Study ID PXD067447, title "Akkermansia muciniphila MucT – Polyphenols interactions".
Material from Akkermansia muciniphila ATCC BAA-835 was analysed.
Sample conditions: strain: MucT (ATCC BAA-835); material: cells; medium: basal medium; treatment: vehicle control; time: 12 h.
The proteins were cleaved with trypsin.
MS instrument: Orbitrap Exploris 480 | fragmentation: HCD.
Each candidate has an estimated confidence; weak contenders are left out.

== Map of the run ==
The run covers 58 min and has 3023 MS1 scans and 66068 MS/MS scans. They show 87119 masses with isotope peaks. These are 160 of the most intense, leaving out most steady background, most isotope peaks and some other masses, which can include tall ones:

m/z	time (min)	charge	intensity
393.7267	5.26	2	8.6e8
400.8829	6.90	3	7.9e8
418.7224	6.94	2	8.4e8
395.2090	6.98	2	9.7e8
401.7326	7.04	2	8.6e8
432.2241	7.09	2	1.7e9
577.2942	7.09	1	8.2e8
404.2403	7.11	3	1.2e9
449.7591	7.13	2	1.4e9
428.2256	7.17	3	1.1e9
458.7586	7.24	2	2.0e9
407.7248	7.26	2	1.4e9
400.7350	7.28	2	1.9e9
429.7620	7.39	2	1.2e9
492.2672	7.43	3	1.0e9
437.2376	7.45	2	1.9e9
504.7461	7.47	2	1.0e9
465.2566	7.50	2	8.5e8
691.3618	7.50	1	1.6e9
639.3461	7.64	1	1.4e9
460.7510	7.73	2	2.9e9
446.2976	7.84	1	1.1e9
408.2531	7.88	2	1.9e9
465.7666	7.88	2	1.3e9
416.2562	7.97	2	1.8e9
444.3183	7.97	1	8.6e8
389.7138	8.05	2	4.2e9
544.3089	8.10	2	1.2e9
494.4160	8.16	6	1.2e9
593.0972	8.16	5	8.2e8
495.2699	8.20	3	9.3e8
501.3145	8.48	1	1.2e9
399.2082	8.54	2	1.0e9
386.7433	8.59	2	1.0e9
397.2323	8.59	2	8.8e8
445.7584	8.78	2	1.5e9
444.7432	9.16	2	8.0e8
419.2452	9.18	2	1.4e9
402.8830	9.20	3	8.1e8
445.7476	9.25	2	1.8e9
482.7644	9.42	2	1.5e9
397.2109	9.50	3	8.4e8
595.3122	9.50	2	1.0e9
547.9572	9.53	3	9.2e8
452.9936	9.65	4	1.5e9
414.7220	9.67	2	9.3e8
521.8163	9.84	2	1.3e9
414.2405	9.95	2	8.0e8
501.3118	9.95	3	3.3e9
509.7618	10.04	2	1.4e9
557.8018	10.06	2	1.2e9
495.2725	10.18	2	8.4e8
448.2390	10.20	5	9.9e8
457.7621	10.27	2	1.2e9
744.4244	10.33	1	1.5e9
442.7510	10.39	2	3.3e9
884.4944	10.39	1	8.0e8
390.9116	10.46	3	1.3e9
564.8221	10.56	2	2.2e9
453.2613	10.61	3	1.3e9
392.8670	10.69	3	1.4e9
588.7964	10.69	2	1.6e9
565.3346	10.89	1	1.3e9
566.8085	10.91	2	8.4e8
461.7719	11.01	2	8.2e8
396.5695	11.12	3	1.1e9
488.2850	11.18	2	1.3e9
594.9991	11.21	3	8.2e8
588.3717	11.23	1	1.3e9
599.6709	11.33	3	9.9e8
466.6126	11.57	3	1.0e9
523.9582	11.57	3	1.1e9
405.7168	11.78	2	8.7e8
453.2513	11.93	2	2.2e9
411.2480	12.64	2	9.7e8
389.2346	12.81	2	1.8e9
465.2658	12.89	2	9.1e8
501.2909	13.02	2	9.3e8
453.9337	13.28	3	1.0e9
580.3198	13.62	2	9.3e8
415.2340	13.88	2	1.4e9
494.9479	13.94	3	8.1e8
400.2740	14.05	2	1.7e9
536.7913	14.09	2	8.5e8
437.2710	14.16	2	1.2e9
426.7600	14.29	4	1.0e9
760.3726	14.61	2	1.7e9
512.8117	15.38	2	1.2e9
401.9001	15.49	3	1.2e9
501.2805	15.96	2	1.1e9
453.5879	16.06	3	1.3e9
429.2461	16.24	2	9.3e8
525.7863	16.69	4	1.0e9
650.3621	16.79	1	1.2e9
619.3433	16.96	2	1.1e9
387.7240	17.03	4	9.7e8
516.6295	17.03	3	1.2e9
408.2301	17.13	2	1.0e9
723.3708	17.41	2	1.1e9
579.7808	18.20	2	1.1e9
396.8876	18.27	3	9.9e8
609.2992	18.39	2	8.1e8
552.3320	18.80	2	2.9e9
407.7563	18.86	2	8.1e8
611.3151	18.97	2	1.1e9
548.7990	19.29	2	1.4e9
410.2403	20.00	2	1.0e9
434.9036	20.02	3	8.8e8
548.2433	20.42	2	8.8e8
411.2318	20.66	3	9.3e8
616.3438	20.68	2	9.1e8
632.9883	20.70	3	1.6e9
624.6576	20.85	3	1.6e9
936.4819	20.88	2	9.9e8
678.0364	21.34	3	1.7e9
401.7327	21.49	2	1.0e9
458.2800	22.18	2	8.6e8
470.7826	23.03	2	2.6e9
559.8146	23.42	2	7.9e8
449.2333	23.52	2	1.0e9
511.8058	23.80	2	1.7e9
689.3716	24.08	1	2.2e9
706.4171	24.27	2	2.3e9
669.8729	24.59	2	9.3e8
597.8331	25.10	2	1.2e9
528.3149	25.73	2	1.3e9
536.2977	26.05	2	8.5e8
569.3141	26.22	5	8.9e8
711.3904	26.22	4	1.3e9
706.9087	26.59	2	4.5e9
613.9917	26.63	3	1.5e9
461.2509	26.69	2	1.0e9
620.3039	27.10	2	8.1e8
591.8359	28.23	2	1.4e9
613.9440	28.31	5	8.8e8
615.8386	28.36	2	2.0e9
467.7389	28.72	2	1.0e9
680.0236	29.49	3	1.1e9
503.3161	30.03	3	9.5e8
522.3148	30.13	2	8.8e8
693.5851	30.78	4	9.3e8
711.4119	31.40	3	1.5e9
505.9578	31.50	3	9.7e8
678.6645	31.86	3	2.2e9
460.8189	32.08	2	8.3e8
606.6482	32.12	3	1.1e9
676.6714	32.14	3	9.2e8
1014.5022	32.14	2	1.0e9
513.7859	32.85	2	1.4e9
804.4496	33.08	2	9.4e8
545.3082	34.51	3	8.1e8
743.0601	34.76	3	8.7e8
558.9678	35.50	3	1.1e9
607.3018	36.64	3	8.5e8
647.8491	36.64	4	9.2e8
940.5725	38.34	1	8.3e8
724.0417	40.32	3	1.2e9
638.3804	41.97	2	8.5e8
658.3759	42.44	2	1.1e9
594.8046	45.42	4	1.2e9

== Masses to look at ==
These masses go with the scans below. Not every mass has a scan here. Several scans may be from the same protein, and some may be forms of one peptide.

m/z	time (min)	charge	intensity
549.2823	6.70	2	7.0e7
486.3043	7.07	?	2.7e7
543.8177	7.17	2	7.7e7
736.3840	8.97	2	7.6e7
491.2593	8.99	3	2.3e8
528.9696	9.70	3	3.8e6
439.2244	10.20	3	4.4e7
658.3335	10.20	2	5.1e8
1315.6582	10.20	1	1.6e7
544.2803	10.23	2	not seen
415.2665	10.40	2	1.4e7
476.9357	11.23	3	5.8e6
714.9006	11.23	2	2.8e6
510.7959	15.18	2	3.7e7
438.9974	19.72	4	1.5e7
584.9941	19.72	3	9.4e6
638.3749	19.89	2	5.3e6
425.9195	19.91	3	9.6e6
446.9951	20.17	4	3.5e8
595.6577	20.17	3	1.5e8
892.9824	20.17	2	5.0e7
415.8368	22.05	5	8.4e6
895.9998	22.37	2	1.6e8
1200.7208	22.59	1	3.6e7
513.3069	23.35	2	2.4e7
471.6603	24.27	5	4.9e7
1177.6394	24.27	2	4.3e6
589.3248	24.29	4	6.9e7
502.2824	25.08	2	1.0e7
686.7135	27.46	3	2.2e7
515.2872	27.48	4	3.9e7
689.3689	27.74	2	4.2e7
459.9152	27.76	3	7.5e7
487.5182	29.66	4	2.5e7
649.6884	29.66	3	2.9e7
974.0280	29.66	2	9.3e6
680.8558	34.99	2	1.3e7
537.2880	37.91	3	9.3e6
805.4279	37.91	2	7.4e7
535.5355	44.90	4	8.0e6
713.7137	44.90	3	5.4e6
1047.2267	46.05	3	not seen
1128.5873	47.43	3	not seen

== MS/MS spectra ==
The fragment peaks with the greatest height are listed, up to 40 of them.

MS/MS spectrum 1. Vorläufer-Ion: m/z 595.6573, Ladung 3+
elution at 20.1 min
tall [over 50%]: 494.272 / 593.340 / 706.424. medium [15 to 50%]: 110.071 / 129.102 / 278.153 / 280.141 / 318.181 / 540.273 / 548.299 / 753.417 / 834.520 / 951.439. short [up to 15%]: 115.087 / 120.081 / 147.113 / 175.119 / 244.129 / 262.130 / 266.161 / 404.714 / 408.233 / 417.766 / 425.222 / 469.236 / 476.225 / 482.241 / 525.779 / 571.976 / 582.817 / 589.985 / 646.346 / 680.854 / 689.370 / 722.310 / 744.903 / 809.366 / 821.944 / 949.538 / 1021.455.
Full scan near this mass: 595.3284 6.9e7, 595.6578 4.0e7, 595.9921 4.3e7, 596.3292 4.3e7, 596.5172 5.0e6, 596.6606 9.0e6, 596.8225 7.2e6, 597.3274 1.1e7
What it could be:
* AAHKQNWDKIVGVYR: 0.99
Source protein: 30S ribosomal protein S1 (Amuc_0247, B2UME1)
Annotated peaks:
175.119,y1+
494.272,y4+
593.340,y5+
706.424,y6+
834.520,y7+
417.766,y7++
949.538,y8+
689.370,y11++
753.417,y12++
821.944,y13++
548.299,y13+++
571.976,y14+++
280.141,b3+
408.233,b4+
951.439,b8+
476.225,b8++
540.273,b9++
646.346,b11++
680.854,y11-NH3++
744.903,y12-NH3++
262.130,b3-H2O+
115.087,a2+
589.985,p-NH3+++
244.129,int(DK)
266.161,int(HK)
110.071,imm(H)

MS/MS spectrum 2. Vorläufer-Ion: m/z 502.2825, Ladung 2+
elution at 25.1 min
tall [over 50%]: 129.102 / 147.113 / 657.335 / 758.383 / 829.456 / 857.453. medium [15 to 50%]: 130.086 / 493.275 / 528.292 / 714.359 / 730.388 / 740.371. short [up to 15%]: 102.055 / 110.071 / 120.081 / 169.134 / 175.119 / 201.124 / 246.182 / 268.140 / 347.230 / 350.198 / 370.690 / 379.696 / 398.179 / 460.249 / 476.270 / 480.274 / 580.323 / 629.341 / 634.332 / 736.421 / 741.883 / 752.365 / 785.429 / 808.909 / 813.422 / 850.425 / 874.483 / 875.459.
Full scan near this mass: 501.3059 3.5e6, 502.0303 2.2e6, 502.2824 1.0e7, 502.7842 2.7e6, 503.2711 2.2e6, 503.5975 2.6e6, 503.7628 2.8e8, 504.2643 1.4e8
What it could be:
* [-17.0265]-QRFLETVK: 0.99
Source protein: 30S ribosomal protein S1 (Amuc_0247, B2UME1)
Annotated peaks:
147.113,y1+
246.182,y2+
347.230,y3+
476.270,y4+
736.421,y6+
268.140,b2+
528.292,b4+
657.335,b5+
758.383,b6+
379.696,b6++
857.453,b7+
129.102,y1-H2O+
130.086,y1-NH3+
398.179,b3-NH3+
740.371,b6-H2O+
370.690,b6-H2O++
629.341,a5+
730.388,a6+
829.456,a7+
493.275,p-H2O++
201.124,int(TV)
102.055,imm(E)
120.081,imm(F)

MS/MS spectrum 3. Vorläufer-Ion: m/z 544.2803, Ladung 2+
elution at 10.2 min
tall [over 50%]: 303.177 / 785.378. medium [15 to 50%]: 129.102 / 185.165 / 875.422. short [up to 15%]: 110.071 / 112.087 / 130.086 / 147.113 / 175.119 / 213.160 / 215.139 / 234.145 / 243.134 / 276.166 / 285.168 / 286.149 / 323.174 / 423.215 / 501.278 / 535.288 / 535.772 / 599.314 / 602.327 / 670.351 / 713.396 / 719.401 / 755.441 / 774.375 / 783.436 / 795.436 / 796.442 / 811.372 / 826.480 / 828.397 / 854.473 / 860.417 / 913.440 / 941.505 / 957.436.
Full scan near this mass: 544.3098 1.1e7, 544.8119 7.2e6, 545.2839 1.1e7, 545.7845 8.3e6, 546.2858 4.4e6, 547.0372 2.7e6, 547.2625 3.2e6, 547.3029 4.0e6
What it could be:
* IEAERADQR: 0.99
Source protein: 30S ribosomal protein S1 (Amuc_0247, B2UME1)
Annotated peaks:
175.119,y1+
303.177,y2+
323.174,y5++
423.215,y7++
243.134,b2+
599.314,b5+
670.351,b6+
785.378,b7+
913.440,b8+
285.168,y2-H2O+
286.149,y2-NH3+
828.397,y7-NH3+
957.436,y8-NH3+
215.139,a2+
112.087,imm(R-NH3)

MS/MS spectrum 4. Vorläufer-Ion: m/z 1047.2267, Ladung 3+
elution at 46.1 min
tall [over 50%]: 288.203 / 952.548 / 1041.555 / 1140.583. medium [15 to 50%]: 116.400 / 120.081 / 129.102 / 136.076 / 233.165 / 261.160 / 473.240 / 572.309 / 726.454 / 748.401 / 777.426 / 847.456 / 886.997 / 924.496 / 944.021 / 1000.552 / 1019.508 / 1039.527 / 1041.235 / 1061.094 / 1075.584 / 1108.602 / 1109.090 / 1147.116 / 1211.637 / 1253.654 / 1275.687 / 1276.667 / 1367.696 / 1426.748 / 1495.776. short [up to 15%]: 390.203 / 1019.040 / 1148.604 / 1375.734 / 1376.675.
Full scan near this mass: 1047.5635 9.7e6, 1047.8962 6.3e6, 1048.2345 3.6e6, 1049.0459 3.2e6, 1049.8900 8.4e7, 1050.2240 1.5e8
What it could be:
* FLETVKEGDKVEGIVKNITDFGAFVDLR: 0.50
* FLETVKEGDKVEGLVKNITDFGAFVDLR: 0.50
Source protein: 30S ribosomal protein S1 (Amuc_0247, B2UME1)
Annotated peaks (best match):
288.203,y2+
777.426,y7+
924.496,y8+
1039.527,y9+
1140.583,y10+
1253.654,y11+
1367.696,y12+
1495.776,y13+
748.401,y13++
1061.094,y19++
1147.116,y21++
1211.637,y22++
1275.687,y23++
261.160,b2+
390.203,b3+
847.456,b7+
1019.508,b9+
886.997,b16++
944.021,b17++
1000.552,b18++
1108.602,b20++
1426.748,b26++
473.240,b4-H2O+
572.309,b5-H2O+
233.165,a2+
1041.235,p-H2O+++
1041.555,p-NH3+++
120.081,imm(F)

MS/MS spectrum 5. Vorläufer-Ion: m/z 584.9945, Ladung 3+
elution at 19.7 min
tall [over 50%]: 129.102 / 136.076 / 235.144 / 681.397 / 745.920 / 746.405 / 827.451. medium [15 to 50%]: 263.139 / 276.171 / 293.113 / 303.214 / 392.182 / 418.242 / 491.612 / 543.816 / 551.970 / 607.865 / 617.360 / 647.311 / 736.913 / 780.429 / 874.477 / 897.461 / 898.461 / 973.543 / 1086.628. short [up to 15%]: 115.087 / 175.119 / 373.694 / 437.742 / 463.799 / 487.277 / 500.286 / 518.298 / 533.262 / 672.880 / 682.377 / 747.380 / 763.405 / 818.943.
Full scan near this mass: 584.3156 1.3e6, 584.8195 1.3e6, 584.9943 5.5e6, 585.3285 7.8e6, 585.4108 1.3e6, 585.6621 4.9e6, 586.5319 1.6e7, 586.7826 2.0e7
What it could be:
* VYEFKIVKVNDDRK: 0.99
Source protein: 30S ribosomal protein S1 (Amuc_0247, B2UME1)
Annotated peaks:
303.214,y2+
418.242,y3+
533.262,y4+
647.311,y5+
373.694,y6++
874.477,y7+
437.742,y7++
973.543,y8+
487.277,y8++
1086.628,y9+
543.816,y9++
607.865,y10++
681.397,y11++
745.920,y12++
827.451,y13++
551.970,y13+++
263.139,b2+
392.182,b3+
780.429,b6+
129.102,y1-H2O+
672.880,y11-NH3++
736.913,y12-H2O++
818.943,y13-NH3++
763.405,b6-NH3+
235.144,a2+
276.171,int(FK)
293.113,int(YE)
518.298,int(EFKI)
136.076,imm(Y)

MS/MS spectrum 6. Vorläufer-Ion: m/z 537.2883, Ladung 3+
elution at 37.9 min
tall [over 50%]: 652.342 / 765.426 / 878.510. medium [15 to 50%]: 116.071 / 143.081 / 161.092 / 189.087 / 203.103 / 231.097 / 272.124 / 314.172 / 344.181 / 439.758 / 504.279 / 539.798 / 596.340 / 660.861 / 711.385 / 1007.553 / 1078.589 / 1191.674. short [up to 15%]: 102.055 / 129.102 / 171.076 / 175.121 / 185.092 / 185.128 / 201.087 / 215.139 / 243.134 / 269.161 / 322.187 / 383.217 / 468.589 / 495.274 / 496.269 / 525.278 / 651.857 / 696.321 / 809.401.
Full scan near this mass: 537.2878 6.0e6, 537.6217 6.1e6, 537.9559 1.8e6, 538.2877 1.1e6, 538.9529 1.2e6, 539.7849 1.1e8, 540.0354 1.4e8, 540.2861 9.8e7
What it could be:
* STTELAELIDSKFR: 0.99
Source protein: 30S ribosomal protein S1 (Amuc_0247, B2UME1)
Annotated peaks:
175.121,y1+
322.187,y2+
269.161,y4++
652.342,y5+
765.426,y6+
383.217,y6++
878.510,y7+
439.758,y7++
1007.553,y8+
504.279,y8++
1078.589,y9+
539.798,y9++
1191.674,y10+
596.340,y10++
660.861,y11++
711.385,y12++
189.087,b2+
495.274,y8-H2O++
651.857,y11-H2O++
171.076,b2-H2O+
272.124,b3-H2O+
161.092,a2+
185.092,int(TT-H2O)
185.128,int(LA)
201.087,int(AE)
203.103,int(TT)
215.139,int(EL-CO)
231.097,int(TE)
243.134,int(EL)
314.172,int(ELA)
344.181,int(TEL)
102.055,imm(E)

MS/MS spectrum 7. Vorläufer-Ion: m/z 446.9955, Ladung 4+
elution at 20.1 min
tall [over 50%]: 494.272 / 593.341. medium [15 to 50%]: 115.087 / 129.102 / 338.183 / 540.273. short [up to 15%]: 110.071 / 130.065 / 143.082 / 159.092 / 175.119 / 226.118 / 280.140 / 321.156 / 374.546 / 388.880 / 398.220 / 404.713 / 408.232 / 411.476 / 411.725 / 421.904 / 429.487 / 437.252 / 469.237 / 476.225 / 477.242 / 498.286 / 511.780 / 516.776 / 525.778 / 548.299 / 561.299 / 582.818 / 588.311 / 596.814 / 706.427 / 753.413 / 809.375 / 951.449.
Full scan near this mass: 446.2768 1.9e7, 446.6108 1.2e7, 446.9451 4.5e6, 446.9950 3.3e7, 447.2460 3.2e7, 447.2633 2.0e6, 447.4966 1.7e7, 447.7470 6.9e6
Same neutral mass as scan 1, in a different charge state and at about the same time. Recurring here: scan 1's b8++, b9++, y1+, y4+, y5+, y6+, y12++ and y13+++.
What it could be:
* AAHKQNWDKIVGVYR: 0.99
Source protein: 30S ribosomal protein S1 (Amuc_0247, B2UME1)
Annotated peaks:
175.119,y1+
338.183,y2+
437.252,y3+
494.272,y4+
593.341,y5+
706.427,y6+
753.413,y12++
548.299,y13+++
411.476,y13++++
143.082,b2+
280.140,b3+
408.232,b4+
951.449,b8+
476.225,b8++
540.273,b9++
596.814,b10++
321.156,y2-NH3+
477.242,y4-NH3+
115.087,a2+
110.071,imm(H)
159.092,imm(W)
411.725,y13++++ isotope

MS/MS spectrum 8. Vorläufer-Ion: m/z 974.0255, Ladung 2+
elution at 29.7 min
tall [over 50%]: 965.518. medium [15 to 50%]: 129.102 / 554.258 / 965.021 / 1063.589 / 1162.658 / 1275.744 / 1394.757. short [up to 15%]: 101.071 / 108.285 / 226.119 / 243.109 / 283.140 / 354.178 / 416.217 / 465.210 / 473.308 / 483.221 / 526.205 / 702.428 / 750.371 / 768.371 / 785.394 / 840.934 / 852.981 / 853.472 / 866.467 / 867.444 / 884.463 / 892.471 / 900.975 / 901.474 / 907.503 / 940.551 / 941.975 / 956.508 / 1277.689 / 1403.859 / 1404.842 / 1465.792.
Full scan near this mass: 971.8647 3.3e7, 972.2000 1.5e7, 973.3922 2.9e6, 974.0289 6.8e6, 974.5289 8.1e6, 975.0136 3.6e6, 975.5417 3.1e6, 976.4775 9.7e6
What it could be:
* QNWDKIVGVYRDGGLVK: 0.99
Source protein: 30S ribosomal protein S1 (Amuc_0247, B2UME1)
Annotated peaks:
473.308,y5+
907.503,y8+
1063.589,y10+
1162.658,y11+
1275.744,y12+
1403.859,y13+
702.428,y13++
852.981,y15++
243.109,b2+
785.394,b6+
884.463,b7+
900.975,b16++
129.102,y1-H2O+
901.474,y16-NH3++
526.205,b4-H2O+
768.371,b6-NH3+
867.444,b7-NH3+
892.471,b16-NH3++
101.071,a1+
965.021,p-H2O++
965.518,p-NH3++

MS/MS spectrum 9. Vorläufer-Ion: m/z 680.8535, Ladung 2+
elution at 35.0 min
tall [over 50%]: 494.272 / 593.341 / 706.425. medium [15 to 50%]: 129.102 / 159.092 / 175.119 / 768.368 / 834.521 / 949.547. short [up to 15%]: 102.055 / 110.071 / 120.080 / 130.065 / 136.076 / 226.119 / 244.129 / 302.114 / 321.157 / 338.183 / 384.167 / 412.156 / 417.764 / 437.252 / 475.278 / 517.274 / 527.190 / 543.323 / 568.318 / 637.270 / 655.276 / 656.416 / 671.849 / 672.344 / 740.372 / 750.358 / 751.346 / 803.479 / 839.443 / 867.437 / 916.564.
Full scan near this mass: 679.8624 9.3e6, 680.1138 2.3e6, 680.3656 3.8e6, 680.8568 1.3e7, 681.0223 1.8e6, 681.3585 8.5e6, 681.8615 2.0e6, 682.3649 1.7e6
Relative to scan 1, the neutral mass is about 424.26 Da lighter. Recurring here: that scan's y1+, y4+, y5+, y6+, y7+, y7++ and y8+. Moved by the same mass: scan 1's b8+ to 527.190 (b4+ here).
What it could be:
* [-17.0265]-QNWDKIVGVYR: 0.99
Source protein: 30S ribosomal protein S1 (Amuc_0247, B2UME1)
Annotated peaks:
175.119,y1+
338.183,y2+
437.252,y3+
494.272,y4+
593.341,y5+
706.425,y6+
834.521,y7+
417.764,y7++
949.547,y8+
475.278,y8++
568.318,y9++
527.190,b4+
768.368,b6+
867.437,b7+
321.157,y2-NH3+
637.270,b5-H2O+
750.358,b6-H2O+
751.346,b6-NH3+
384.167,a3+
740.372,a6+
839.443,a7+
671.849,p-H2O++
672.344,p-NH3++
244.129,int(DK)
302.114,int(WD)
136.076,imm(Y)
159.092,imm(W)

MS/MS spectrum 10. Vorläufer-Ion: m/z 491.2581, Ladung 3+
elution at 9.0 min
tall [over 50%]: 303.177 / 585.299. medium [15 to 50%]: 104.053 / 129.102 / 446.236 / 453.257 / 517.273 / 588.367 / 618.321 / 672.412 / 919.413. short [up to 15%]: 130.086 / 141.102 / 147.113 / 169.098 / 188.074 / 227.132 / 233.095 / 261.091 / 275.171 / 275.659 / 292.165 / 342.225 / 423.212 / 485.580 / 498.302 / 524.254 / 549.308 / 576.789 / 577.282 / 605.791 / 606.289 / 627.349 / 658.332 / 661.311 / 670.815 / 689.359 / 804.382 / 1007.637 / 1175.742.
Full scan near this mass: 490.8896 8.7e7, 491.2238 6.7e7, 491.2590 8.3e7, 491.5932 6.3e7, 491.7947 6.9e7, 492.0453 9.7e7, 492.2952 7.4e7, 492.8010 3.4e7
Relative to scan 3, this peptide measures about 384.21 Da heavier. Recurring here: scan 3's y2+ and y7++. Shifted by that mass: scan 3's b2+ to 627.349 (b5+ here).
What it could be:
* REVIEAERADQR: 0.90
Source protein: 30S ribosomal protein S1 (Amuc_0247, B2UME1)
Annotated peaks:
303.177,y2+
423.212,y7++
658.332,y11++
498.302,b4+
627.349,b5+
585.299,b10++
576.789,b10-NH3++
485.580,p-NH3+++
Likely interfering peptide: MEYKDDATAGNGAK [z=3] - y1+ 147.113, b2+ 261.091, y3+ 275.171, y5+ 446.236, y6+ 517.273, y7+ 618.321, y8+ 689.359, y9+ 804.382, y10+ 919.413

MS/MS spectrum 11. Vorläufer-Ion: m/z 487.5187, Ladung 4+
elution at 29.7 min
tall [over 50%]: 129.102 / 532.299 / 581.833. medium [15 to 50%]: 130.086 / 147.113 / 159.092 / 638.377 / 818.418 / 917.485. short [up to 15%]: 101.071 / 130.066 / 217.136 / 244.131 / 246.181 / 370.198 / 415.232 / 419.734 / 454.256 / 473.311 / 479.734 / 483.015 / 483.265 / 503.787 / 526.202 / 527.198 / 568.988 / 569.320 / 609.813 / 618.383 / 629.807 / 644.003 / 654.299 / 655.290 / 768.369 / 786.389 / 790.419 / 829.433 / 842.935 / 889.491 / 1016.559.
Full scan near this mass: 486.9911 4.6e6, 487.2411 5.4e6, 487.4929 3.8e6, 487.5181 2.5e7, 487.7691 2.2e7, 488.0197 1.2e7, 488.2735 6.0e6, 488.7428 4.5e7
What it could be:
* QNWDKIVGVYRDGGLVK: 0.99
Source protein: 30S ribosomal protein S1 (Amuc_0247, B2UME1)
Annotated peaks:
147.113,y1+
246.181,y2+
473.311,y5+
454.256,y8++
503.787,y9++
532.299,y10++
581.833,y11++
638.377,y12++
568.988,y15+++
129.102,y1-H2O+
130.086,y1-NH3+
889.491,y8-H2O+
526.202,b4-H2O+
654.299,b5-H2O+
655.290,b5-NH3+
768.369,b6-NH3+
786.389,b14-NH3++
842.935,b15-NH3++
101.071,a1+
483.015,p-H2O++++
483.265,p-NH3++++
244.131,int(DK)
159.092,imm(W)
569.320,y15+++ isotope

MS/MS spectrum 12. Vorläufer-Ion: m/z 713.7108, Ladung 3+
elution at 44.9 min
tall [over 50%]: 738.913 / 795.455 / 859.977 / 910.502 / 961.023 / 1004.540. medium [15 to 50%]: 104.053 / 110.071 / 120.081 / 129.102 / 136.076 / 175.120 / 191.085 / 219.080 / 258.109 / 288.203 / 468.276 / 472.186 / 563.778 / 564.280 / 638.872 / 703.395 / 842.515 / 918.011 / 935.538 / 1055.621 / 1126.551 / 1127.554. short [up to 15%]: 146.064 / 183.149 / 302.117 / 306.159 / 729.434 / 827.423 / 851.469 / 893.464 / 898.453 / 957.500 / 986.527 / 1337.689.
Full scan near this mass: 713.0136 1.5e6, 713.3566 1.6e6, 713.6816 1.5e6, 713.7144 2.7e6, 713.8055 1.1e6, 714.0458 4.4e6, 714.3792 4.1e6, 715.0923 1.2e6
What it could be:
* MSTTELAELIDSKFRELR: 0.99
Source protein: 30S ribosomal protein S1 (Amuc_0247, B2UME1)
Annotated peaks:
175.120,y1+
288.203,y2+
935.538,y7+
468.276,y7++
638.872,y10++
703.395,y11++
738.913,y12++
795.455,y13++
859.977,y14++
910.502,y15++
961.023,y16++
1004.540,y17++
219.080,b2+
851.469,y14-NH3++
302.117,b3-H2O+
191.085,a2+
104.053,imm(M)
120.081,imm(F)

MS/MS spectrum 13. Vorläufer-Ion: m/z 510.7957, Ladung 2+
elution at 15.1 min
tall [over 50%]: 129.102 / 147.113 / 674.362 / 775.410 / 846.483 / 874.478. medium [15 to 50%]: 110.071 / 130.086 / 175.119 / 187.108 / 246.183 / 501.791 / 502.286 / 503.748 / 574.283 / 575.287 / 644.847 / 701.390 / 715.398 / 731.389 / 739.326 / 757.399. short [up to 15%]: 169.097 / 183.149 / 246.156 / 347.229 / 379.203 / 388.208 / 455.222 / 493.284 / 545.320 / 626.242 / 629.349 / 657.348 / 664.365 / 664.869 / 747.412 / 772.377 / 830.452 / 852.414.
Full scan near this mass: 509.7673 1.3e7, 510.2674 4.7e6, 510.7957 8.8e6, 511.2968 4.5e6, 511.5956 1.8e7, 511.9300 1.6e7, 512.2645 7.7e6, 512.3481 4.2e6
Compared with scan 2, this peptide measures about 17.03 Da heavier. The peaks in common include scan 2's y1+, y2+ and y3+. Moved by the same mass, divided by the ion's charge: scan 2's b4+ to 545.320, b5+ to 674.362, b6+ to 775.410, b6++ to 388.208, b7+ to 874.478.
What it could be:
* QRFLETVK: 0.99
Source protein: 30S ribosomal protein S1 (Amuc_0247, B2UME1)
Annotated peaks:
147.113,y1+
246.183,y2+
347.229,y3+
545.320,b4+
674.362,b5+
775.410,b6+
388.208,b6++
874.478,b7+
129.102,y1-H2O+
130.086,y1-NH3+
757.399,b6-H2O+
379.203,b6-H2O++
747.412,a6+
846.483,a7+
501.791,p-H2O++
502.286,p-NH3++

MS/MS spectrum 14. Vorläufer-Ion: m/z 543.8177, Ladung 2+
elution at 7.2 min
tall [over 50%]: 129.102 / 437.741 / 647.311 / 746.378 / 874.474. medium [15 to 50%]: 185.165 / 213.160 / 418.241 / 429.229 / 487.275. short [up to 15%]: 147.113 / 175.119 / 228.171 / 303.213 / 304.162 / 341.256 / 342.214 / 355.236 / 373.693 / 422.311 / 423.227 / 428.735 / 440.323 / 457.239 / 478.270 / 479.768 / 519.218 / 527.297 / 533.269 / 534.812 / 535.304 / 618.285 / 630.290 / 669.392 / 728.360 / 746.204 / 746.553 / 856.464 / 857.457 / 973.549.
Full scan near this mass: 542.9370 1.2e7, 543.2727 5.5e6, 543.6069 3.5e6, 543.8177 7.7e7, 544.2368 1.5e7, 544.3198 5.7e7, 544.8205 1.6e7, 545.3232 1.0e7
Relative to scan 5, this peptide measures about 666.34 Da lighter. The peaks in common include that scan's y3+, y4+, y5+, y6++, y7+, y7++, y8+ and y8++.
What it could be:
* IVKVNDDRK: 0.99
Source protein: 30S ribosomal protein S1 (Amuc_0247, B2UME1)
Annotated peaks:
147.113,y1+
303.213,y2+
418.241,y3+
533.269,y4+
647.311,y5+
746.378,y6+
373.693,y6++
874.474,y7+
437.741,y7++
973.549,y8+
487.275,y8++
213.160,b2+
341.256,b3+
440.323,b4+
669.392,b6+
129.102,y1-H2O+
630.290,y5-NH3+
856.464,y7-H2O+
428.735,y7-H2O++
429.229,y7-NH3++
478.270,y8-H2O++
422.311,b4-H2O+
185.165,a2+
534.812,p-H2O++
535.304,p-NH3++
228.171,int(VK)
342.214,int(KVN)
457.239,int(KVND)

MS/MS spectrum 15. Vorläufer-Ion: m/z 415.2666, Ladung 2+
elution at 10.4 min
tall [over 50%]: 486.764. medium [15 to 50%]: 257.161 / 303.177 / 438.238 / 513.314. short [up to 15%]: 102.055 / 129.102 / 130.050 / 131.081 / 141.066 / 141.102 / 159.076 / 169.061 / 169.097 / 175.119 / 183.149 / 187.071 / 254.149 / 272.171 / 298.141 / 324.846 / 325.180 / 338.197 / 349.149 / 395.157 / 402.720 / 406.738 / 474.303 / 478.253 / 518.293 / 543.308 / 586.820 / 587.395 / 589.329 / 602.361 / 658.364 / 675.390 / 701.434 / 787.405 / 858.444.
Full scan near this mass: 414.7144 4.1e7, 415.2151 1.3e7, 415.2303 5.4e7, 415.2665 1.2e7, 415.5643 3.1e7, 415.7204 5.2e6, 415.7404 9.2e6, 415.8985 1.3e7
What it could be:
* KNIVLSR: 0.90
Source protein: 30S ribosomal protein S1 (Amuc_0247, B2UME1)
Annotated peaks:
175.119,y1+
474.303,y4+
587.395,y5+
701.434,y6+

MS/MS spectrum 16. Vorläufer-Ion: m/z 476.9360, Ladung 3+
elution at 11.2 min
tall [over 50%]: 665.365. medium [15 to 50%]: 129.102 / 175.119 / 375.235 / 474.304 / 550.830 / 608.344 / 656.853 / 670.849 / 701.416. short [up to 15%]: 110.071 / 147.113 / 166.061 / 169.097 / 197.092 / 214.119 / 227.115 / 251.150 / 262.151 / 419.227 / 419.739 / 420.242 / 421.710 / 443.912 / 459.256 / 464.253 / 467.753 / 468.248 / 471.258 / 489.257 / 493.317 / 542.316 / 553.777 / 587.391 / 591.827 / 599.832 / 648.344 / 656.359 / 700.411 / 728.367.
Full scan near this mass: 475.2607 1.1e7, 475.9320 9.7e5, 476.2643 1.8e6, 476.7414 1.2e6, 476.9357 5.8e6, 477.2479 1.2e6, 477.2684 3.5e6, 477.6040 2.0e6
Compared with scan 15, this peptide measures about 599.27 Da heavier. Shared peaks include scan 15's y1+, y4+ and y5+.
What it could be:
* VNDDRKNIVLSR: 0.99
Source protein: 30S ribosomal protein S1 (Amuc_0247, B2UME1)
Annotated peaks:
175.119,y1+
262.151,y2+
375.235,y3+
474.304,y4+
587.391,y5+
493.317,y8++
550.830,y9++
608.344,y10++
665.365,y11++
443.912,y11+++
214.119,b2+
728.367,b6+
421.710,b7++
542.316,y9-NH3++
599.832,y10-NH3++
656.359,y11-H2O++
656.853,y11-NH3++
197.092,b2-NH3+
471.258,p-NH3+++

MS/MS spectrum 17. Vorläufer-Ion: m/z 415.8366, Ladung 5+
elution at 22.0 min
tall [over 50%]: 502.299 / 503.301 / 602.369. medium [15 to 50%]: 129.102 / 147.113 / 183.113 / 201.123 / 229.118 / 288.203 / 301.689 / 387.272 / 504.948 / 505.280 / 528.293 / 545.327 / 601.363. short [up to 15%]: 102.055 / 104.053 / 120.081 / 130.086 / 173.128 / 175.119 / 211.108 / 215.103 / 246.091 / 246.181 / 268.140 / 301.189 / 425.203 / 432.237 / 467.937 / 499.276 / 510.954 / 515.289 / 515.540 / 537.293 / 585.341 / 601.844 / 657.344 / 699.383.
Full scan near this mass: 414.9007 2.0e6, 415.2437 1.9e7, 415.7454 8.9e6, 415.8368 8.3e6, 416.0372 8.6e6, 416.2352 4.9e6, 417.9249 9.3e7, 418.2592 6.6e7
What it could be:
* QRFLETVKEGDKVEGIVK: 0.45
* QRFLETVKEGDKVEGLVK: 0.45
Source protein: 30S ribosomal protein S1 (Amuc_0247, B2UME1)
Annotated peaks (best match):
147.113,y1+
246.181,y2+
537.293,y10++
467.937,y13+++
432.237,b3+
545.327,b4+
510.954,b13+++
129.102,y1-H2O+
130.086,y1-NH3+
268.140,b2-NH3+
528.293,b4-NH3+
657.344,b5-NH3+
102.055,imm(E)
120.081,imm(F)

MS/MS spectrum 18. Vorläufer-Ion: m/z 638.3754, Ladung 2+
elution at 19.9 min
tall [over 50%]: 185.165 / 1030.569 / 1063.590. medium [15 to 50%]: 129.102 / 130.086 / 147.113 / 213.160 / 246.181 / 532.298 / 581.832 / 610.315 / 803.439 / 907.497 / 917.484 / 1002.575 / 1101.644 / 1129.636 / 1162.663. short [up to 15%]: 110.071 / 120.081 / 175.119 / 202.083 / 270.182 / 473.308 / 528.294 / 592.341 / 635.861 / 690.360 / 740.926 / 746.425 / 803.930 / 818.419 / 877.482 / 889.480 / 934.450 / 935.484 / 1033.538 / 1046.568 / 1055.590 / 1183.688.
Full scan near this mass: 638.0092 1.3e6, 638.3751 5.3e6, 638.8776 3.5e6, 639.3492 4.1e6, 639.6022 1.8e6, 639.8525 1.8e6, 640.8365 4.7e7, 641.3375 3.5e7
Relative to scan 8, this peptide measures about 671.30 Da lighter. Recurring here: that scan's y5+, y8+, y10+ and y11+. Shifted by that mass: that scan's b7+ to 213.160 (b2+ here).
What it could be:
* IVGVYRDGGLVK: 0.99
Source protein: 30S ribosomal protein S1 (Amuc_0247, B2UME1)
Annotated peaks:
147.113,y1+
246.181,y2+
473.308,y5+
907.497,y8+
1063.590,y10+
532.298,y10++
1162.663,y11+
581.832,y11++
213.160,b2+
270.182,b3+
803.439,b7+
917.484,b9+
1030.569,b10+
1129.636,b11+
129.102,y1-H2O+
130.086,y1-NH3+
889.480,y8-H2O+
1046.568,y10-NH3+
185.165,a2+
1002.575,a10+
1101.644,a11+

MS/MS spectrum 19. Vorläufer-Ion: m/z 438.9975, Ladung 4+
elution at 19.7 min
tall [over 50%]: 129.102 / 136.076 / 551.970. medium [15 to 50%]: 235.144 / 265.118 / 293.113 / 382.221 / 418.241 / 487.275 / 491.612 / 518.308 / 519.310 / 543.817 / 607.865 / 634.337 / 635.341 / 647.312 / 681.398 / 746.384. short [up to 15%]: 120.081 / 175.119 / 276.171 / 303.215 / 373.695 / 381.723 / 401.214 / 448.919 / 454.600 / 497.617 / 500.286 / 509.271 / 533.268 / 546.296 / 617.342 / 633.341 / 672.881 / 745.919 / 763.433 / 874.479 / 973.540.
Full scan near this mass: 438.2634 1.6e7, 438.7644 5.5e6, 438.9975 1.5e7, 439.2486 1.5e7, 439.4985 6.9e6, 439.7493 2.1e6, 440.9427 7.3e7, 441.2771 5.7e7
The same neutral mass as scan 5, at another charge and at about the same time. Shared peaks include scan 5's y7+, y8+, y8++, y9++, y10++, y11++, y12++ and y13+++.
What it could be:
* VYEFKIVKVNDDRK: 0.99
Source protein: 30S ribosomal protein S1 (Amuc_0247, B2UME1)
Annotated peaks:
303.215,y2+
418.241,y3+
533.268,y4+
647.312,y5+
746.384,y6+
373.695,y6++
874.479,y7+
973.540,y8+
487.275,y8++
543.817,y9++
607.865,y10++
681.398,y11++
454.600,y11+++
745.919,y12++
497.617,y12+++
551.970,y13+++
129.102,y1-H2O+
401.214,y3-NH3+
672.881,y11-NH3++
235.144,a2+
265.118,int(YE-CO)
276.171,int(FK)
293.113,int(YE)
120.081,imm(F)
136.076,imm(Y)

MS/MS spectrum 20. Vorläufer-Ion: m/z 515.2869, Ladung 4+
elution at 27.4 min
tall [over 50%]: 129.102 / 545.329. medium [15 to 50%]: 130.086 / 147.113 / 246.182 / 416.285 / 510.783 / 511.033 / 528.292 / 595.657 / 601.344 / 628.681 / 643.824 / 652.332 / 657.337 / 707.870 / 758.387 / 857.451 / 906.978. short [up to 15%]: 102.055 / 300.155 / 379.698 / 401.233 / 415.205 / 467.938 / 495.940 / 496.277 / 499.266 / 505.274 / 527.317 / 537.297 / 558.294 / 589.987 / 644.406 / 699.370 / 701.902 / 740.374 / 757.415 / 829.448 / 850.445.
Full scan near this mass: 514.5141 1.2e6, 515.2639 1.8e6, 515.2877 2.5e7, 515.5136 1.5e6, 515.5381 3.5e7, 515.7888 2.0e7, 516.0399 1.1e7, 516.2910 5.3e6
What it could be:
* [-17.0265]-QRFLETVKEGDKVEGIVK: 0.50
* [-17.0265]-QRFLETVKEGDKVEGLVK: 0.50
Source protein: 30S ribosomal protein S1 (Amuc_0247, B2UME1)
Annotated peaks (best match):
147.113,y1+
246.182,y2+
416.285,y4+
545.329,y5+
644.406,y6+
537.297,y10++
601.344,y11++
401.233,y11+++
467.938,y13+++
415.205,b3+
528.292,b4+
657.337,b5+
758.387,b6+
379.698,b6++
857.451,b7+
643.824,b11++
707.870,b12++
757.415,b13++
505.274,b13+++
850.445,b15++
906.978,b16++
129.102,y1-H2O+
130.086,y1-NH3+
527.317,y5-H2O+
740.374,b6-H2O+
699.370,b12-NH3++
510.783,p-H2O++++
511.033,p-NH3++++
300.155,int(EGI)
102.055,imm(E)

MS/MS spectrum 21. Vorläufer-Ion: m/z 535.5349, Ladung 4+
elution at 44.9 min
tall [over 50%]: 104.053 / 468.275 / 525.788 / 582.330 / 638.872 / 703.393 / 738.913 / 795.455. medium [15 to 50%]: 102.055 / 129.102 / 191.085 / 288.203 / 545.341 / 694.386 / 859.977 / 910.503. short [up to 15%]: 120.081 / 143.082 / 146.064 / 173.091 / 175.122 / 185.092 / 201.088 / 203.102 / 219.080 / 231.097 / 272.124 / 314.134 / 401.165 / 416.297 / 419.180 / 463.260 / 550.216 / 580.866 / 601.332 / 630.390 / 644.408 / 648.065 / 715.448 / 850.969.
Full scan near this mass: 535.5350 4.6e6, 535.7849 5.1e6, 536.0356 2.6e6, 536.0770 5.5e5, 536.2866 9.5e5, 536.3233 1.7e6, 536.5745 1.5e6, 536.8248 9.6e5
Same neutral mass as scan 12, at another charge and at about the same time. Shared peaks include that scan's y2+, y7++, y10++, y11++, y12++, y13++, y14++ and y15++.
What it could be:
* MSTTELAELIDSKFRELR: 0.99
Source protein: 30S ribosomal protein S1 (Amuc_0247, B2UME1)
Annotated peaks:
288.203,y2+
468.275,y7++
525.788,y8++
582.330,y9++
638.872,y10++
703.393,y11++
738.913,y12++
795.455,y13++
859.977,y14++
910.503,y15++
219.080,b2+
550.216,b5+
694.386,y11-H2O++
850.969,y14-H2O++
191.085,a2+
173.091,int(AE-CO)
185.092,int(TT-H2O)
201.088,int(AE)
203.102,int(TT)
231.097,int(TE)
419.180,int(STTE)
102.055,imm(E)
104.053,imm(M)
120.081,imm(F)

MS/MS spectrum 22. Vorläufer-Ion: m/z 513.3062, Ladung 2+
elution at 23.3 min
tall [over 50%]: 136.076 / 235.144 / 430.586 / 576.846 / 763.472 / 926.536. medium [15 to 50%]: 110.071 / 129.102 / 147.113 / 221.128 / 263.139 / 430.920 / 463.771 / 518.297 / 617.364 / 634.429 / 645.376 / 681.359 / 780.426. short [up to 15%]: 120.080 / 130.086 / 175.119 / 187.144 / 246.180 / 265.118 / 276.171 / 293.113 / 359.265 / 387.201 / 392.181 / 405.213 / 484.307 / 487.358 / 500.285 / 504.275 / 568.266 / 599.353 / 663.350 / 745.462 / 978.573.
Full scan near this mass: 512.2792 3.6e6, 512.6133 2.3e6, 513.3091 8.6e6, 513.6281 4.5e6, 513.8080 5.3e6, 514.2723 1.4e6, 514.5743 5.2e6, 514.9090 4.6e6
Relative to scan 5, this peptide measures about 727.36 Da lighter. Shared peaks include scan 5's b2+, b3+ and b6+. Shifted by that mass, divided by the ion's charge: that scan's y7+ to 147.113 (y1+ here), y8+ to 246.180 (y2+ here), y9+ to 359.265 (y3+ here), y13++ to 463.771 (y7++ here).
What it could be:
* VYEFKIVK: 0.99
Source protein: 30S ribosomal protein S1 (Amuc_0247, B2UME1)
Annotated peaks:
147.113,y1+
246.180,y2+
359.265,y3+
487.358,y4+
634.429,y5+
763.472,y6+
926.536,y7+
463.771,y7++
263.139,b2+
392.181,b3+
780.426,b6+
129.102,y1-H2O+
130.086,y1-NH3+
745.462,y6-H2O+
235.144,a2+
265.118,int(YE-CO)
276.171,int(FK)
293.113,int(YE)
387.201,int(EFK-H2O)
405.213,int(EFK)
518.297,int(EFKI)
120.080,imm(F)
136.076,imm(Y)

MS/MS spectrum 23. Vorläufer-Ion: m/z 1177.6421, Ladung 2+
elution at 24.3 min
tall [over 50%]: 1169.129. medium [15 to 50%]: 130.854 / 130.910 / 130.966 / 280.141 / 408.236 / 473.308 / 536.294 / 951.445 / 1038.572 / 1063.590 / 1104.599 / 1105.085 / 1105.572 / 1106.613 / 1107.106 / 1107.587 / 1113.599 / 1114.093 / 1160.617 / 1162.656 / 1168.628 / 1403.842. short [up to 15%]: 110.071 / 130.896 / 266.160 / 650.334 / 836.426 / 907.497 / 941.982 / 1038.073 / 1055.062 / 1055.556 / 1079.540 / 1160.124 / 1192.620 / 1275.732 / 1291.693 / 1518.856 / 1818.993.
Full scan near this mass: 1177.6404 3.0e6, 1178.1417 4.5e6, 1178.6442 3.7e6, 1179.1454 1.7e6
Relative to scan 8, this peptide measures about 407.23 Da heavier. The peaks in common include scan 8's y5+, y8+, y10+, y11+, y12+ and y13+. Moved by the same mass, divided by the ion's charge: that scan's b2+ to 650.334 (b6+ here), b6+ to 1192.620 (b10+ here), b7+ to 1291.693 (b11+ here), b16++ to 1104.599 (b20++ here).
What it could be:
* AAHKQNWDKIVGVYRDGGLVK: 0.99
Source protein: 30S ribosomal protein S1 (Amuc_0247, B2UME1)
Annotated peaks:
473.308,y5+
907.497,y8+
1063.590,y10+
1162.656,y11+
1275.732,y12+
1403.842,y13+
1518.856,y14+
1818.993,y16+
1038.073,y18++
1106.613,y19++
280.141,b3+
408.236,b4+
536.294,b5+
650.334,b6+
836.426,b7+
951.445,b8+
1079.540,b9+
1192.620,b10+
1291.693,b11+
1055.062,b19++
1104.599,b20++
1168.628,p-H2O++
1169.129,p-NH3++
266.160,int(HK)
110.071,imm(H)
1038.572,y18++ isotope
1055.556,b19++ isotope
1107.106,y19++ isotope

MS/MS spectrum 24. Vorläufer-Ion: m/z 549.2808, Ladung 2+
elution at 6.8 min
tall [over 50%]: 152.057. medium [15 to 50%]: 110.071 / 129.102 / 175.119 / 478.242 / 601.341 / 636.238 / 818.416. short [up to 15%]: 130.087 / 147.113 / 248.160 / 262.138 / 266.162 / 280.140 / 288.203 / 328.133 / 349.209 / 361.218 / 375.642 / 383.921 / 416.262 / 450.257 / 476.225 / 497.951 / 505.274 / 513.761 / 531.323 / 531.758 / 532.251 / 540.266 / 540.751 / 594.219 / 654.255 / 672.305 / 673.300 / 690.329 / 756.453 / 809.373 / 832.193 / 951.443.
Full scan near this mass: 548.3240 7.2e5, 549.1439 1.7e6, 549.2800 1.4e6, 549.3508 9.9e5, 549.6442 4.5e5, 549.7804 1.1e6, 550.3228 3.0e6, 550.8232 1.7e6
Compared with scan 1, this peptide measures about 687.40 Da lighter. Shared peaks include scan 1's b3+, b8+ and b8++. Shifted by that mass, divided by the ion's charge: that scan's y7+ to 147.113 (y1+ here), y8+ to 262.138 (y2+ here), y13++ to 478.242 (y7++ here).
What it could be:
* AAHKQNWDK: 0.99
Source protein: 30S ribosomal protein S1 (Amuc_0247, B2UME1)
Annotated peaks:
147.113,y1+
262.138,y2+
818.416,y6+
478.242,y7++
513.761,y8++
280.140,b3+
951.443,b8+
476.225,b8++
129.102,y1-H2O+
130.087,y1-NH3+
672.305,y5-H2O+
673.300,y5-NH3+
110.071,imm(H)

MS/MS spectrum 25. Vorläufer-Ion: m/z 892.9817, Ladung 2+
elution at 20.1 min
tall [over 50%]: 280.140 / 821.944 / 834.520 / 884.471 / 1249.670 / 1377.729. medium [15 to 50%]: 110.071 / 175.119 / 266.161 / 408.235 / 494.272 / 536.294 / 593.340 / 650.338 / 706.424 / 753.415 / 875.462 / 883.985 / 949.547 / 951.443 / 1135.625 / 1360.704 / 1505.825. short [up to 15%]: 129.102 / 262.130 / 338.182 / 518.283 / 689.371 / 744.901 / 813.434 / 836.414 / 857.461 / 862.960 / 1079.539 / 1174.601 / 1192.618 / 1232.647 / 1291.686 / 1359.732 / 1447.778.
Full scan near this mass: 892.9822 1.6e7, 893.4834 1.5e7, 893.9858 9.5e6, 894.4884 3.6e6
The same neutral mass as scan 1, at another charge and at about the same time. Shared peaks include that scan's y4+, y5+, y6+, y7+, y8+, y11++, y12++ and y13++.
What it could be:
* AAHKQNWDKIVGVYR: 0.99
Source protein: 30S ribosomal protein S1 (Amuc_0247, B2UME1)
Annotated peaks:
175.119,y1+
338.182,y2+
494.272,y4+
593.340,y5+
706.424,y6+
834.520,y7+
949.547,y8+
1135.625,y9+
1249.670,y10+
1377.729,y11+
689.371,y11++
1505.825,y12+
753.415,y12++
821.944,y13++
857.461,y14++
280.140,b3+
408.235,b4+
536.294,b5+
650.338,b6+
836.414,b7+
951.443,b8+
1079.539,b9+
1192.618,b10+
1291.686,b11+
1447.778,b13+
1232.647,y10-NH3+
1360.704,y11-NH3+
744.901,y12-NH3++
813.434,y13-NH3++
262.130,b3-H2O+
518.283,b5-H2O+
1174.601,b10-H2O+
884.471,p-NH3++
266.161,int(HK)
110.071,imm(H)

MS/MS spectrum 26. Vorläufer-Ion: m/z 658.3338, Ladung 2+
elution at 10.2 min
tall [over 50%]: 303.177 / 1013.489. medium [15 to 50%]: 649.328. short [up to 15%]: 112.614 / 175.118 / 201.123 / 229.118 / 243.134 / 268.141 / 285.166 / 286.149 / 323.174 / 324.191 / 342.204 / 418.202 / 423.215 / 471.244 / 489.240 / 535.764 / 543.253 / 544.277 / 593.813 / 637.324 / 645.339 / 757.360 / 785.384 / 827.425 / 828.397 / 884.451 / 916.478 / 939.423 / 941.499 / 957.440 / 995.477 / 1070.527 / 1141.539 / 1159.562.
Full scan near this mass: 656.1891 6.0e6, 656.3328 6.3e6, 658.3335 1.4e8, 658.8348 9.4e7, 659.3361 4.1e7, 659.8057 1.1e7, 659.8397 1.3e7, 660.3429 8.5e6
Against scan 10, this peptide measures about 156.10 Da lighter. Shared peaks include that scan's y2+ and y7++. Shifted by that mass: scan 10's b4+ to 342.204 (b3+ here), b5+ to 471.244 (b4+ here).
What it could be:
* EVIEAERADQR: 0.99
Source protein: 30S ribosomal protein S1 (Amuc_0247, B2UME1)
Annotated peaks:
175.118,y1+
303.177,y2+
418.202,y3+
489.240,y4+
645.339,y5+
323.174,y5++
423.215,y7++
544.277,y9++
593.813,y10++
229.118,b2+
342.204,b3+
471.244,b4+
827.425,b7+
1013.489,b9+
1141.539,b10+
285.166,y2-H2O+
286.149,y2-NH3+
757.360,y6-NH3+
828.397,y7-NH3+
957.440,y8-NH3+
1070.527,y9-NH3+
535.764,y9-NH3++
324.191,b3-H2O+
995.477,b9-H2O+
201.123,a2+
649.328,p-H2O++
243.134,int(IE)

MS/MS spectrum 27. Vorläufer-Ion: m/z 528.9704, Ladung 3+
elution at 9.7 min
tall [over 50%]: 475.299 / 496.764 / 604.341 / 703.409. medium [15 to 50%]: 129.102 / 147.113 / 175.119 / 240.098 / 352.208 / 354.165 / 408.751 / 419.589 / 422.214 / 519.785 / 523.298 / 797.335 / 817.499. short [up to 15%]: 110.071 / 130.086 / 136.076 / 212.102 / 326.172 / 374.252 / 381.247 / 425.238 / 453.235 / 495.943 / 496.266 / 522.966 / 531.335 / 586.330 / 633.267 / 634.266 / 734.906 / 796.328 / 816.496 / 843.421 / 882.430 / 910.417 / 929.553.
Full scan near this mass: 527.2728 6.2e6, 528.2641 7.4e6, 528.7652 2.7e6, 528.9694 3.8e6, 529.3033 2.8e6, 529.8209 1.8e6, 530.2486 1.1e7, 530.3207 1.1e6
Compared with scan 16, this peptide measures about 156.10 Da heavier. Shared peaks include scan 16's y1+. Shifted by that mass, divided by the ion's charge: scan 16's y3+ to 531.335 (y4+ here), y11+++ to 495.943 (y12+++ here).
What it could be:
* VNDDRKNIVLSRR: 0.60
Source protein: 30S ribosomal protein S1 (Amuc_0247, B2UME1), if the peptide is right
Annotated peaks:
175.119,y1+
531.335,y4+
419.589,y10+++
495.943,y12+++
734.906,y12-NH3++
522.966,p-H2O+++
523.298,p-NH3+++

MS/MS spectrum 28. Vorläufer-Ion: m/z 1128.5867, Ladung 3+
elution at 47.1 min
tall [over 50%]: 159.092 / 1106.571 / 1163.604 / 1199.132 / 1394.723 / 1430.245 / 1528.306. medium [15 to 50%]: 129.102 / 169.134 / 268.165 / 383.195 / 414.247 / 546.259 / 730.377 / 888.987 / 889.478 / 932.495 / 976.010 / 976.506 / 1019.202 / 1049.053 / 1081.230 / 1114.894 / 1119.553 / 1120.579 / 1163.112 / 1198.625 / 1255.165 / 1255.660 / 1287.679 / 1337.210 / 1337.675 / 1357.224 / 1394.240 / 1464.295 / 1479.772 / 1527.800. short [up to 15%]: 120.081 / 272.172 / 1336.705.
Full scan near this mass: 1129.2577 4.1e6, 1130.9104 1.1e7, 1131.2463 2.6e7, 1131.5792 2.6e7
What it could be:
* AAWPVADYIAINFSSPNTPGLRDLQAAEPAAR selected as M+1: 0.90
Source protein: Dihydroorotate dehydrogenase (quinone) (pyrD, B2UNA2)
Annotated peaks:
414.247,y4+
888.987,y17++
932.495,y18++
976.010,y19++
1106.571,y21++
1163.112,y22++
1198.625,y23++
1255.165,y24++
1336.705,y25++
1527.800,y29++
383.195,int(PVAD)
546.259,int(PVADY)
120.081,imm(F)
159.092,imm(W)
976.506,y19++ isotope
1163.604,y22++ isotope
1199.132,y23++ isotope
1255.660,y24++ isotope
1337.210,y25++ isotope
1528.306,y29++ isotope

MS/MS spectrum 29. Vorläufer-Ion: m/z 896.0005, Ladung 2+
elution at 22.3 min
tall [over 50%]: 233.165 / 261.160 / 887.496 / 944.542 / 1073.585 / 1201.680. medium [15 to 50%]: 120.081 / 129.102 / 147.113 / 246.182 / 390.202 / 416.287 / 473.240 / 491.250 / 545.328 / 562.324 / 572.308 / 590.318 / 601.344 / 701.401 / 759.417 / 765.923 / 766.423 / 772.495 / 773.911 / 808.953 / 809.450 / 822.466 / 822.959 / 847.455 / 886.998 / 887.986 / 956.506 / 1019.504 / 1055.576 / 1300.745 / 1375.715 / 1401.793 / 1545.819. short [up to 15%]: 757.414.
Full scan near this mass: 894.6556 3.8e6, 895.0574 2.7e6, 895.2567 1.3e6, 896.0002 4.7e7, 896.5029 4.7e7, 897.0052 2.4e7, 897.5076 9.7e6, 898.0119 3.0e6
What it could be:
* FLETVKEGDKVEGIVK: 0.50
* FLETVKEGDKVEGLVK: 0.50
Source protein: 30S ribosomal protein S1 (Amuc_0247, B2UME1)
Annotated peaks (best match):
147.113,y1+
246.182,y2+
416.287,y4+
545.328,y5+
772.495,y7+
944.542,y9+
1073.585,y10+
1201.680,y11+
601.344,y11++
1300.745,y12+
1401.793,y13+
701.401,y13++
765.923,y14++
822.466,y15++
261.160,b2+
390.202,b3+
491.250,b4+
590.318,b5+
847.455,b7+
1019.504,b9+
1375.715,b12+
1545.819,b14+
129.102,y1-H2O+
1055.576,y10-H2O+
757.414,y14-NH3++
473.240,b4-H2O+
572.308,b5-H2O+
233.165,a2+
562.324,a5+
886.998,p-H2O++
120.081,imm(F)
766.423,y14++ isotope
887.496,p-H2O++ isotope

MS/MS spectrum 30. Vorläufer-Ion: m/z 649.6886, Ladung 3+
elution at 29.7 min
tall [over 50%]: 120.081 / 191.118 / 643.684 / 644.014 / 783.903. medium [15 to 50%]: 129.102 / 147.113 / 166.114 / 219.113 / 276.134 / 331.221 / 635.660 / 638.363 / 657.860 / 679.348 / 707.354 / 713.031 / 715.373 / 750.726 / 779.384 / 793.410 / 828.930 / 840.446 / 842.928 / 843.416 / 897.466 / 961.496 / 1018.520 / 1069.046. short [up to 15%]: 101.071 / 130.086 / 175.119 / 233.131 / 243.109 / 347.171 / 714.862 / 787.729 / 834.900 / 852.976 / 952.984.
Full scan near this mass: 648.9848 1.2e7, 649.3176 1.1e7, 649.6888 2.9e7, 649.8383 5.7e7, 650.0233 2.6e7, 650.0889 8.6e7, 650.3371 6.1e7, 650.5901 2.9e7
What it could be:
* QNWDKIVGVYRDGGLVK: 0.60
Source protein: 30S ribosomal protein S1 (Amuc_0247, B2UME1), if the peptide is right
Annotated peaks:
147.113,y1+
638.363,y12++
852.976,y15++
243.109,b2+
129.102,y1-H2O+
130.086,y1-NH3+
842.928,b15-NH3++
101.071,a1+
643.684,p-H2O+++
644.014,p-NH3+++

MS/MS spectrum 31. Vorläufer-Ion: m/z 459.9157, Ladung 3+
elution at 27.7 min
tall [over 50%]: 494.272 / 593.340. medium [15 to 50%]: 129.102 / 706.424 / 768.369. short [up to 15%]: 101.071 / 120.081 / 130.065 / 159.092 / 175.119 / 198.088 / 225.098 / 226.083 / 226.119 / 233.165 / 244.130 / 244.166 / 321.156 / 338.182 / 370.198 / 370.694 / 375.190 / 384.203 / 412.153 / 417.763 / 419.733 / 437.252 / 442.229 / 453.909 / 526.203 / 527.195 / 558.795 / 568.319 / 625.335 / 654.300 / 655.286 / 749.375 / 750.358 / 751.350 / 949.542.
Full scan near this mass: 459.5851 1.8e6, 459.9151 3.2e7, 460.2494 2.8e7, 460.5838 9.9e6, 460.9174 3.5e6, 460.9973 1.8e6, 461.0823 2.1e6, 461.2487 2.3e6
Compared with scan 9, the neutral mass is about 17.03 Da heavier. Shared peaks include that scan's y2+, y3+, y4+, y5+, y6+, y7++, y8+ and y9++.
What it could be:
* QNWDKIVGVYR: 0.99
Source protein: 30S ribosomal protein S1 (Amuc_0247, B2UME1)
Annotated peaks:
175.119,y1+
338.182,y2+
437.252,y3+
494.272,y4+
593.340,y5+
706.424,y6+
417.763,y7++
949.542,y8+
568.319,y9++
625.335,y10++
321.156,y2-NH3+
225.098,b2-H2O+
226.083,b2-NH3+
526.203,b4-H2O+
654.300,b5-H2O+
655.286,b5-NH3+
768.369,b6-NH3+
101.071,a1+
453.909,p-H2O+++
244.130,int(DK)
159.092,imm(W)

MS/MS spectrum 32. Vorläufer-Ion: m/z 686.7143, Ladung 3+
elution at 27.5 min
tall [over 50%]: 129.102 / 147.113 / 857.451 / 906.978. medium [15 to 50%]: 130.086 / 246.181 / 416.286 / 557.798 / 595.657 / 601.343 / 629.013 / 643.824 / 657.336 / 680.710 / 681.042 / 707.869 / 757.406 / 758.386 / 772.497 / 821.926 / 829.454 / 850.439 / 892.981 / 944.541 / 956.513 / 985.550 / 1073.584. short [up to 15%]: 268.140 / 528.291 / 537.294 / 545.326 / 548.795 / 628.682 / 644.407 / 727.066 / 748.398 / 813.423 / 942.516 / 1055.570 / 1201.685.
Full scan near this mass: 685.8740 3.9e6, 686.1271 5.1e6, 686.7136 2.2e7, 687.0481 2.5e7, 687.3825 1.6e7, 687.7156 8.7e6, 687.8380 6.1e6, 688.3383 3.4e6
What it could be:
* [-17.0265]-QRFLETVKEGDKVEGIVK: 0.50
* [-17.0265]-QRFLETVKEGDKVEGLVK: 0.50
Source protein: 30S ribosomal protein S1 (Amuc_0247, B2UME1)
Annotated peaks (best match):
147.113,y1+
246.181,y2+
416.286,y4+
545.326,y5+
772.497,y7+
944.541,y9+
1073.584,y10+
537.294,y10++
1201.685,y11+
601.343,y11++
268.140,b2+
528.291,b4+
657.336,b5+
758.386,b6+
857.451,b7+
985.550,b8+
557.798,b9++
643.824,b11++
707.869,b12++
757.406,b13++
821.926,b14++
850.439,b15++
906.978,b16++
956.513,b17++
129.102,y1-H2O+
130.086,y1-NH3+
1055.570,y10-H2O+
548.795,b9-H2O++
748.398,b13-H2O++
829.454,a7+
680.710,p-H2O+++
681.042,p-NH3+++

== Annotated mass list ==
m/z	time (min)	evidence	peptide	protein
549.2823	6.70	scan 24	AAHKQNWDK	30S ribosomal protein S1 (B2UME1)
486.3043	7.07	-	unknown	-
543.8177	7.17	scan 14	IVKVNDDRK	30S ribosomal protein S1 (B2UME1)
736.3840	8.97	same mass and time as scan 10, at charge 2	REVIEAERADQR	30S ribosomal protein S1 (B2UME1)
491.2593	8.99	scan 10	REVIEAERADQR	30S ribosomal protein S1 (B2UME1)
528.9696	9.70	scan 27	VNDDRKNIVLSRR (uncertain)	30S ribosomal protein S1 (B2UME1), if the peptide is right
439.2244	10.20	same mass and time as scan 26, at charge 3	EVIEAERADQR	30S ribosomal protein S1 (B2UME1)
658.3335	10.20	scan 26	EVIEAERADQR	30S ribosomal protein S1 (B2UME1)
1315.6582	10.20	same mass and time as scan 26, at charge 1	EVIEAERADQR	30S ribosomal protein S1 (B2UME1)
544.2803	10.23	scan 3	IEAERADQR	30S ribosomal protein S1 (B2UME1)
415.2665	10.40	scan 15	KNIVLSR	30S ribosomal protein S1 (B2UME1)
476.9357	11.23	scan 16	VNDDRKNIVLSR	30S ribosomal protein S1 (B2UME1)
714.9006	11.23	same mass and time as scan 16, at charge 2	VNDDRKNIVLSR	30S ribosomal protein S1 (B2UME1)
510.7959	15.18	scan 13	QRFLETVK	30S ribosomal protein S1 (B2UME1)
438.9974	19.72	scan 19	VYEFKIVKVNDDRK	30S ribosomal protein S1 (B2UME1)
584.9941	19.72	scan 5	VYEFKIVKVNDDRK	30S ribosomal protein S1 (B2UME1)
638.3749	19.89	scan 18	IVGVYRDGGLVK	30S ribosomal protein S1 (B2UME1)
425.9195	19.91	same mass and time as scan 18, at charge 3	IVGVYRDGGLVK	30S ribosomal protein S1 (B2UME1)
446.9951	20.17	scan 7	AAHKQNWDKIVGVYR	30S ribosomal protein S1 (B2UME1)
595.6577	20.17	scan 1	AAHKQNWDKIVGVYR	30S ribosomal protein S1 (B2UME1)
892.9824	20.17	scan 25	AAHKQNWDKIVGVYR	30S ribosomal protein S1 (B2UME1)
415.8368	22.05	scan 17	QRFLETVKEGDKVEGIVK (I or L uncertain)	30S ribosomal protein S1 (B2UME1)
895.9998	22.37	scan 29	FLETVKEGDKVEGIVK (I or L uncertain)	30S ribosomal protein S1 (B2UME1)
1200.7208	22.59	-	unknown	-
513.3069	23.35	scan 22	VYEFKIVK	30S ribosomal protein S1 (B2UME1)
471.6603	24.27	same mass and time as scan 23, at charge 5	AAHKQNWDKIVGVYRDGGLVK	30S ribosomal protein S1 (B2UME1)
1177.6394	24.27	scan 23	AAHKQNWDKIVGVYRDGGLVK	30S ribosomal protein S1 (B2UME1)
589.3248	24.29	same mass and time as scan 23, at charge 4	AAHKQNWDKIVGVYRDGGLVK	30S ribosomal protein S1 (B2UME1)
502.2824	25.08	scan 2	[-17.0265]-QRFLETVK	30S ribosomal protein S1 (B2UME1)
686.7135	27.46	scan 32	[-17.0265]-QRFLETVKEGDKVEGIVK (I or L uncertain)	30S ribosomal protein S1 (B2UME1)
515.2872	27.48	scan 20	[-17.0265]-QRFLETVKEGDKVEGIVK (I or L uncertain)	30S ribosomal protein S1 (B2UME1)
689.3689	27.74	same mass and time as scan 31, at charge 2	QNWDKIVGVYR	30S ribosomal protein S1 (B2UME1)
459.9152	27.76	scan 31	QNWDKIVGVYR	30S ribosomal protein S1 (B2UME1)
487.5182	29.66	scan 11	QNWDKIVGVYRDGGLVK	30S ribosomal protein S1 (B2UME1)
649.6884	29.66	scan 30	QNWDKIVGVYRDGGLVK (uncertain)	30S ribosomal protein S1 (B2UME1), if the peptide is right
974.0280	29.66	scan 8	QNWDKIVGVYRDGGLVK	30S ribosomal protein S1 (B2UME1)
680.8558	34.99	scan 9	[-17.0265]-QNWDKIVGVYR	30S ribosomal protein S1 (B2UME1)
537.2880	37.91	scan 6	STTELAELIDSKFR	30S ribosomal protein S1 (B2UME1)
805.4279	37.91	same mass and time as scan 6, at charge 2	STTELAELIDSKFR	30S ribosomal protein S1 (B2UME1)
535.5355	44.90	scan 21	MSTTELAELIDSKFRELR	30S ribosomal protein S1 (B2UME1)
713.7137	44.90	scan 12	MSTTELAELIDSKFRELR	30S ribosomal protein S1 (B2UME1)
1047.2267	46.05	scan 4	FLETVKEGDKVEGIVKNITDFGAFVDLR (I or L uncertain)	30S ribosomal protein S1 (B2UME1)
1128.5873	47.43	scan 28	AAWPVADYIAINFSSPNTPGLRDLQAAEPAAR selected as M+1	pyrD

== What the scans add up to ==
- Scans 1, 2, 3, 4, 5, 6, 7, 8, 9, 10, 11, 12, 13, 14, 15, 16, 17, 18, 19, 20, 21, 22, 23, 24, 25, 26, 29, 31 and 32: 20 peptides of 30S ribosomal protein S1 (Amuc_0247, B2UME1). These scans cover residues 1-18, 84-104 and 145-206 of its 562 residues. Scans 27 and 30 may belong here too.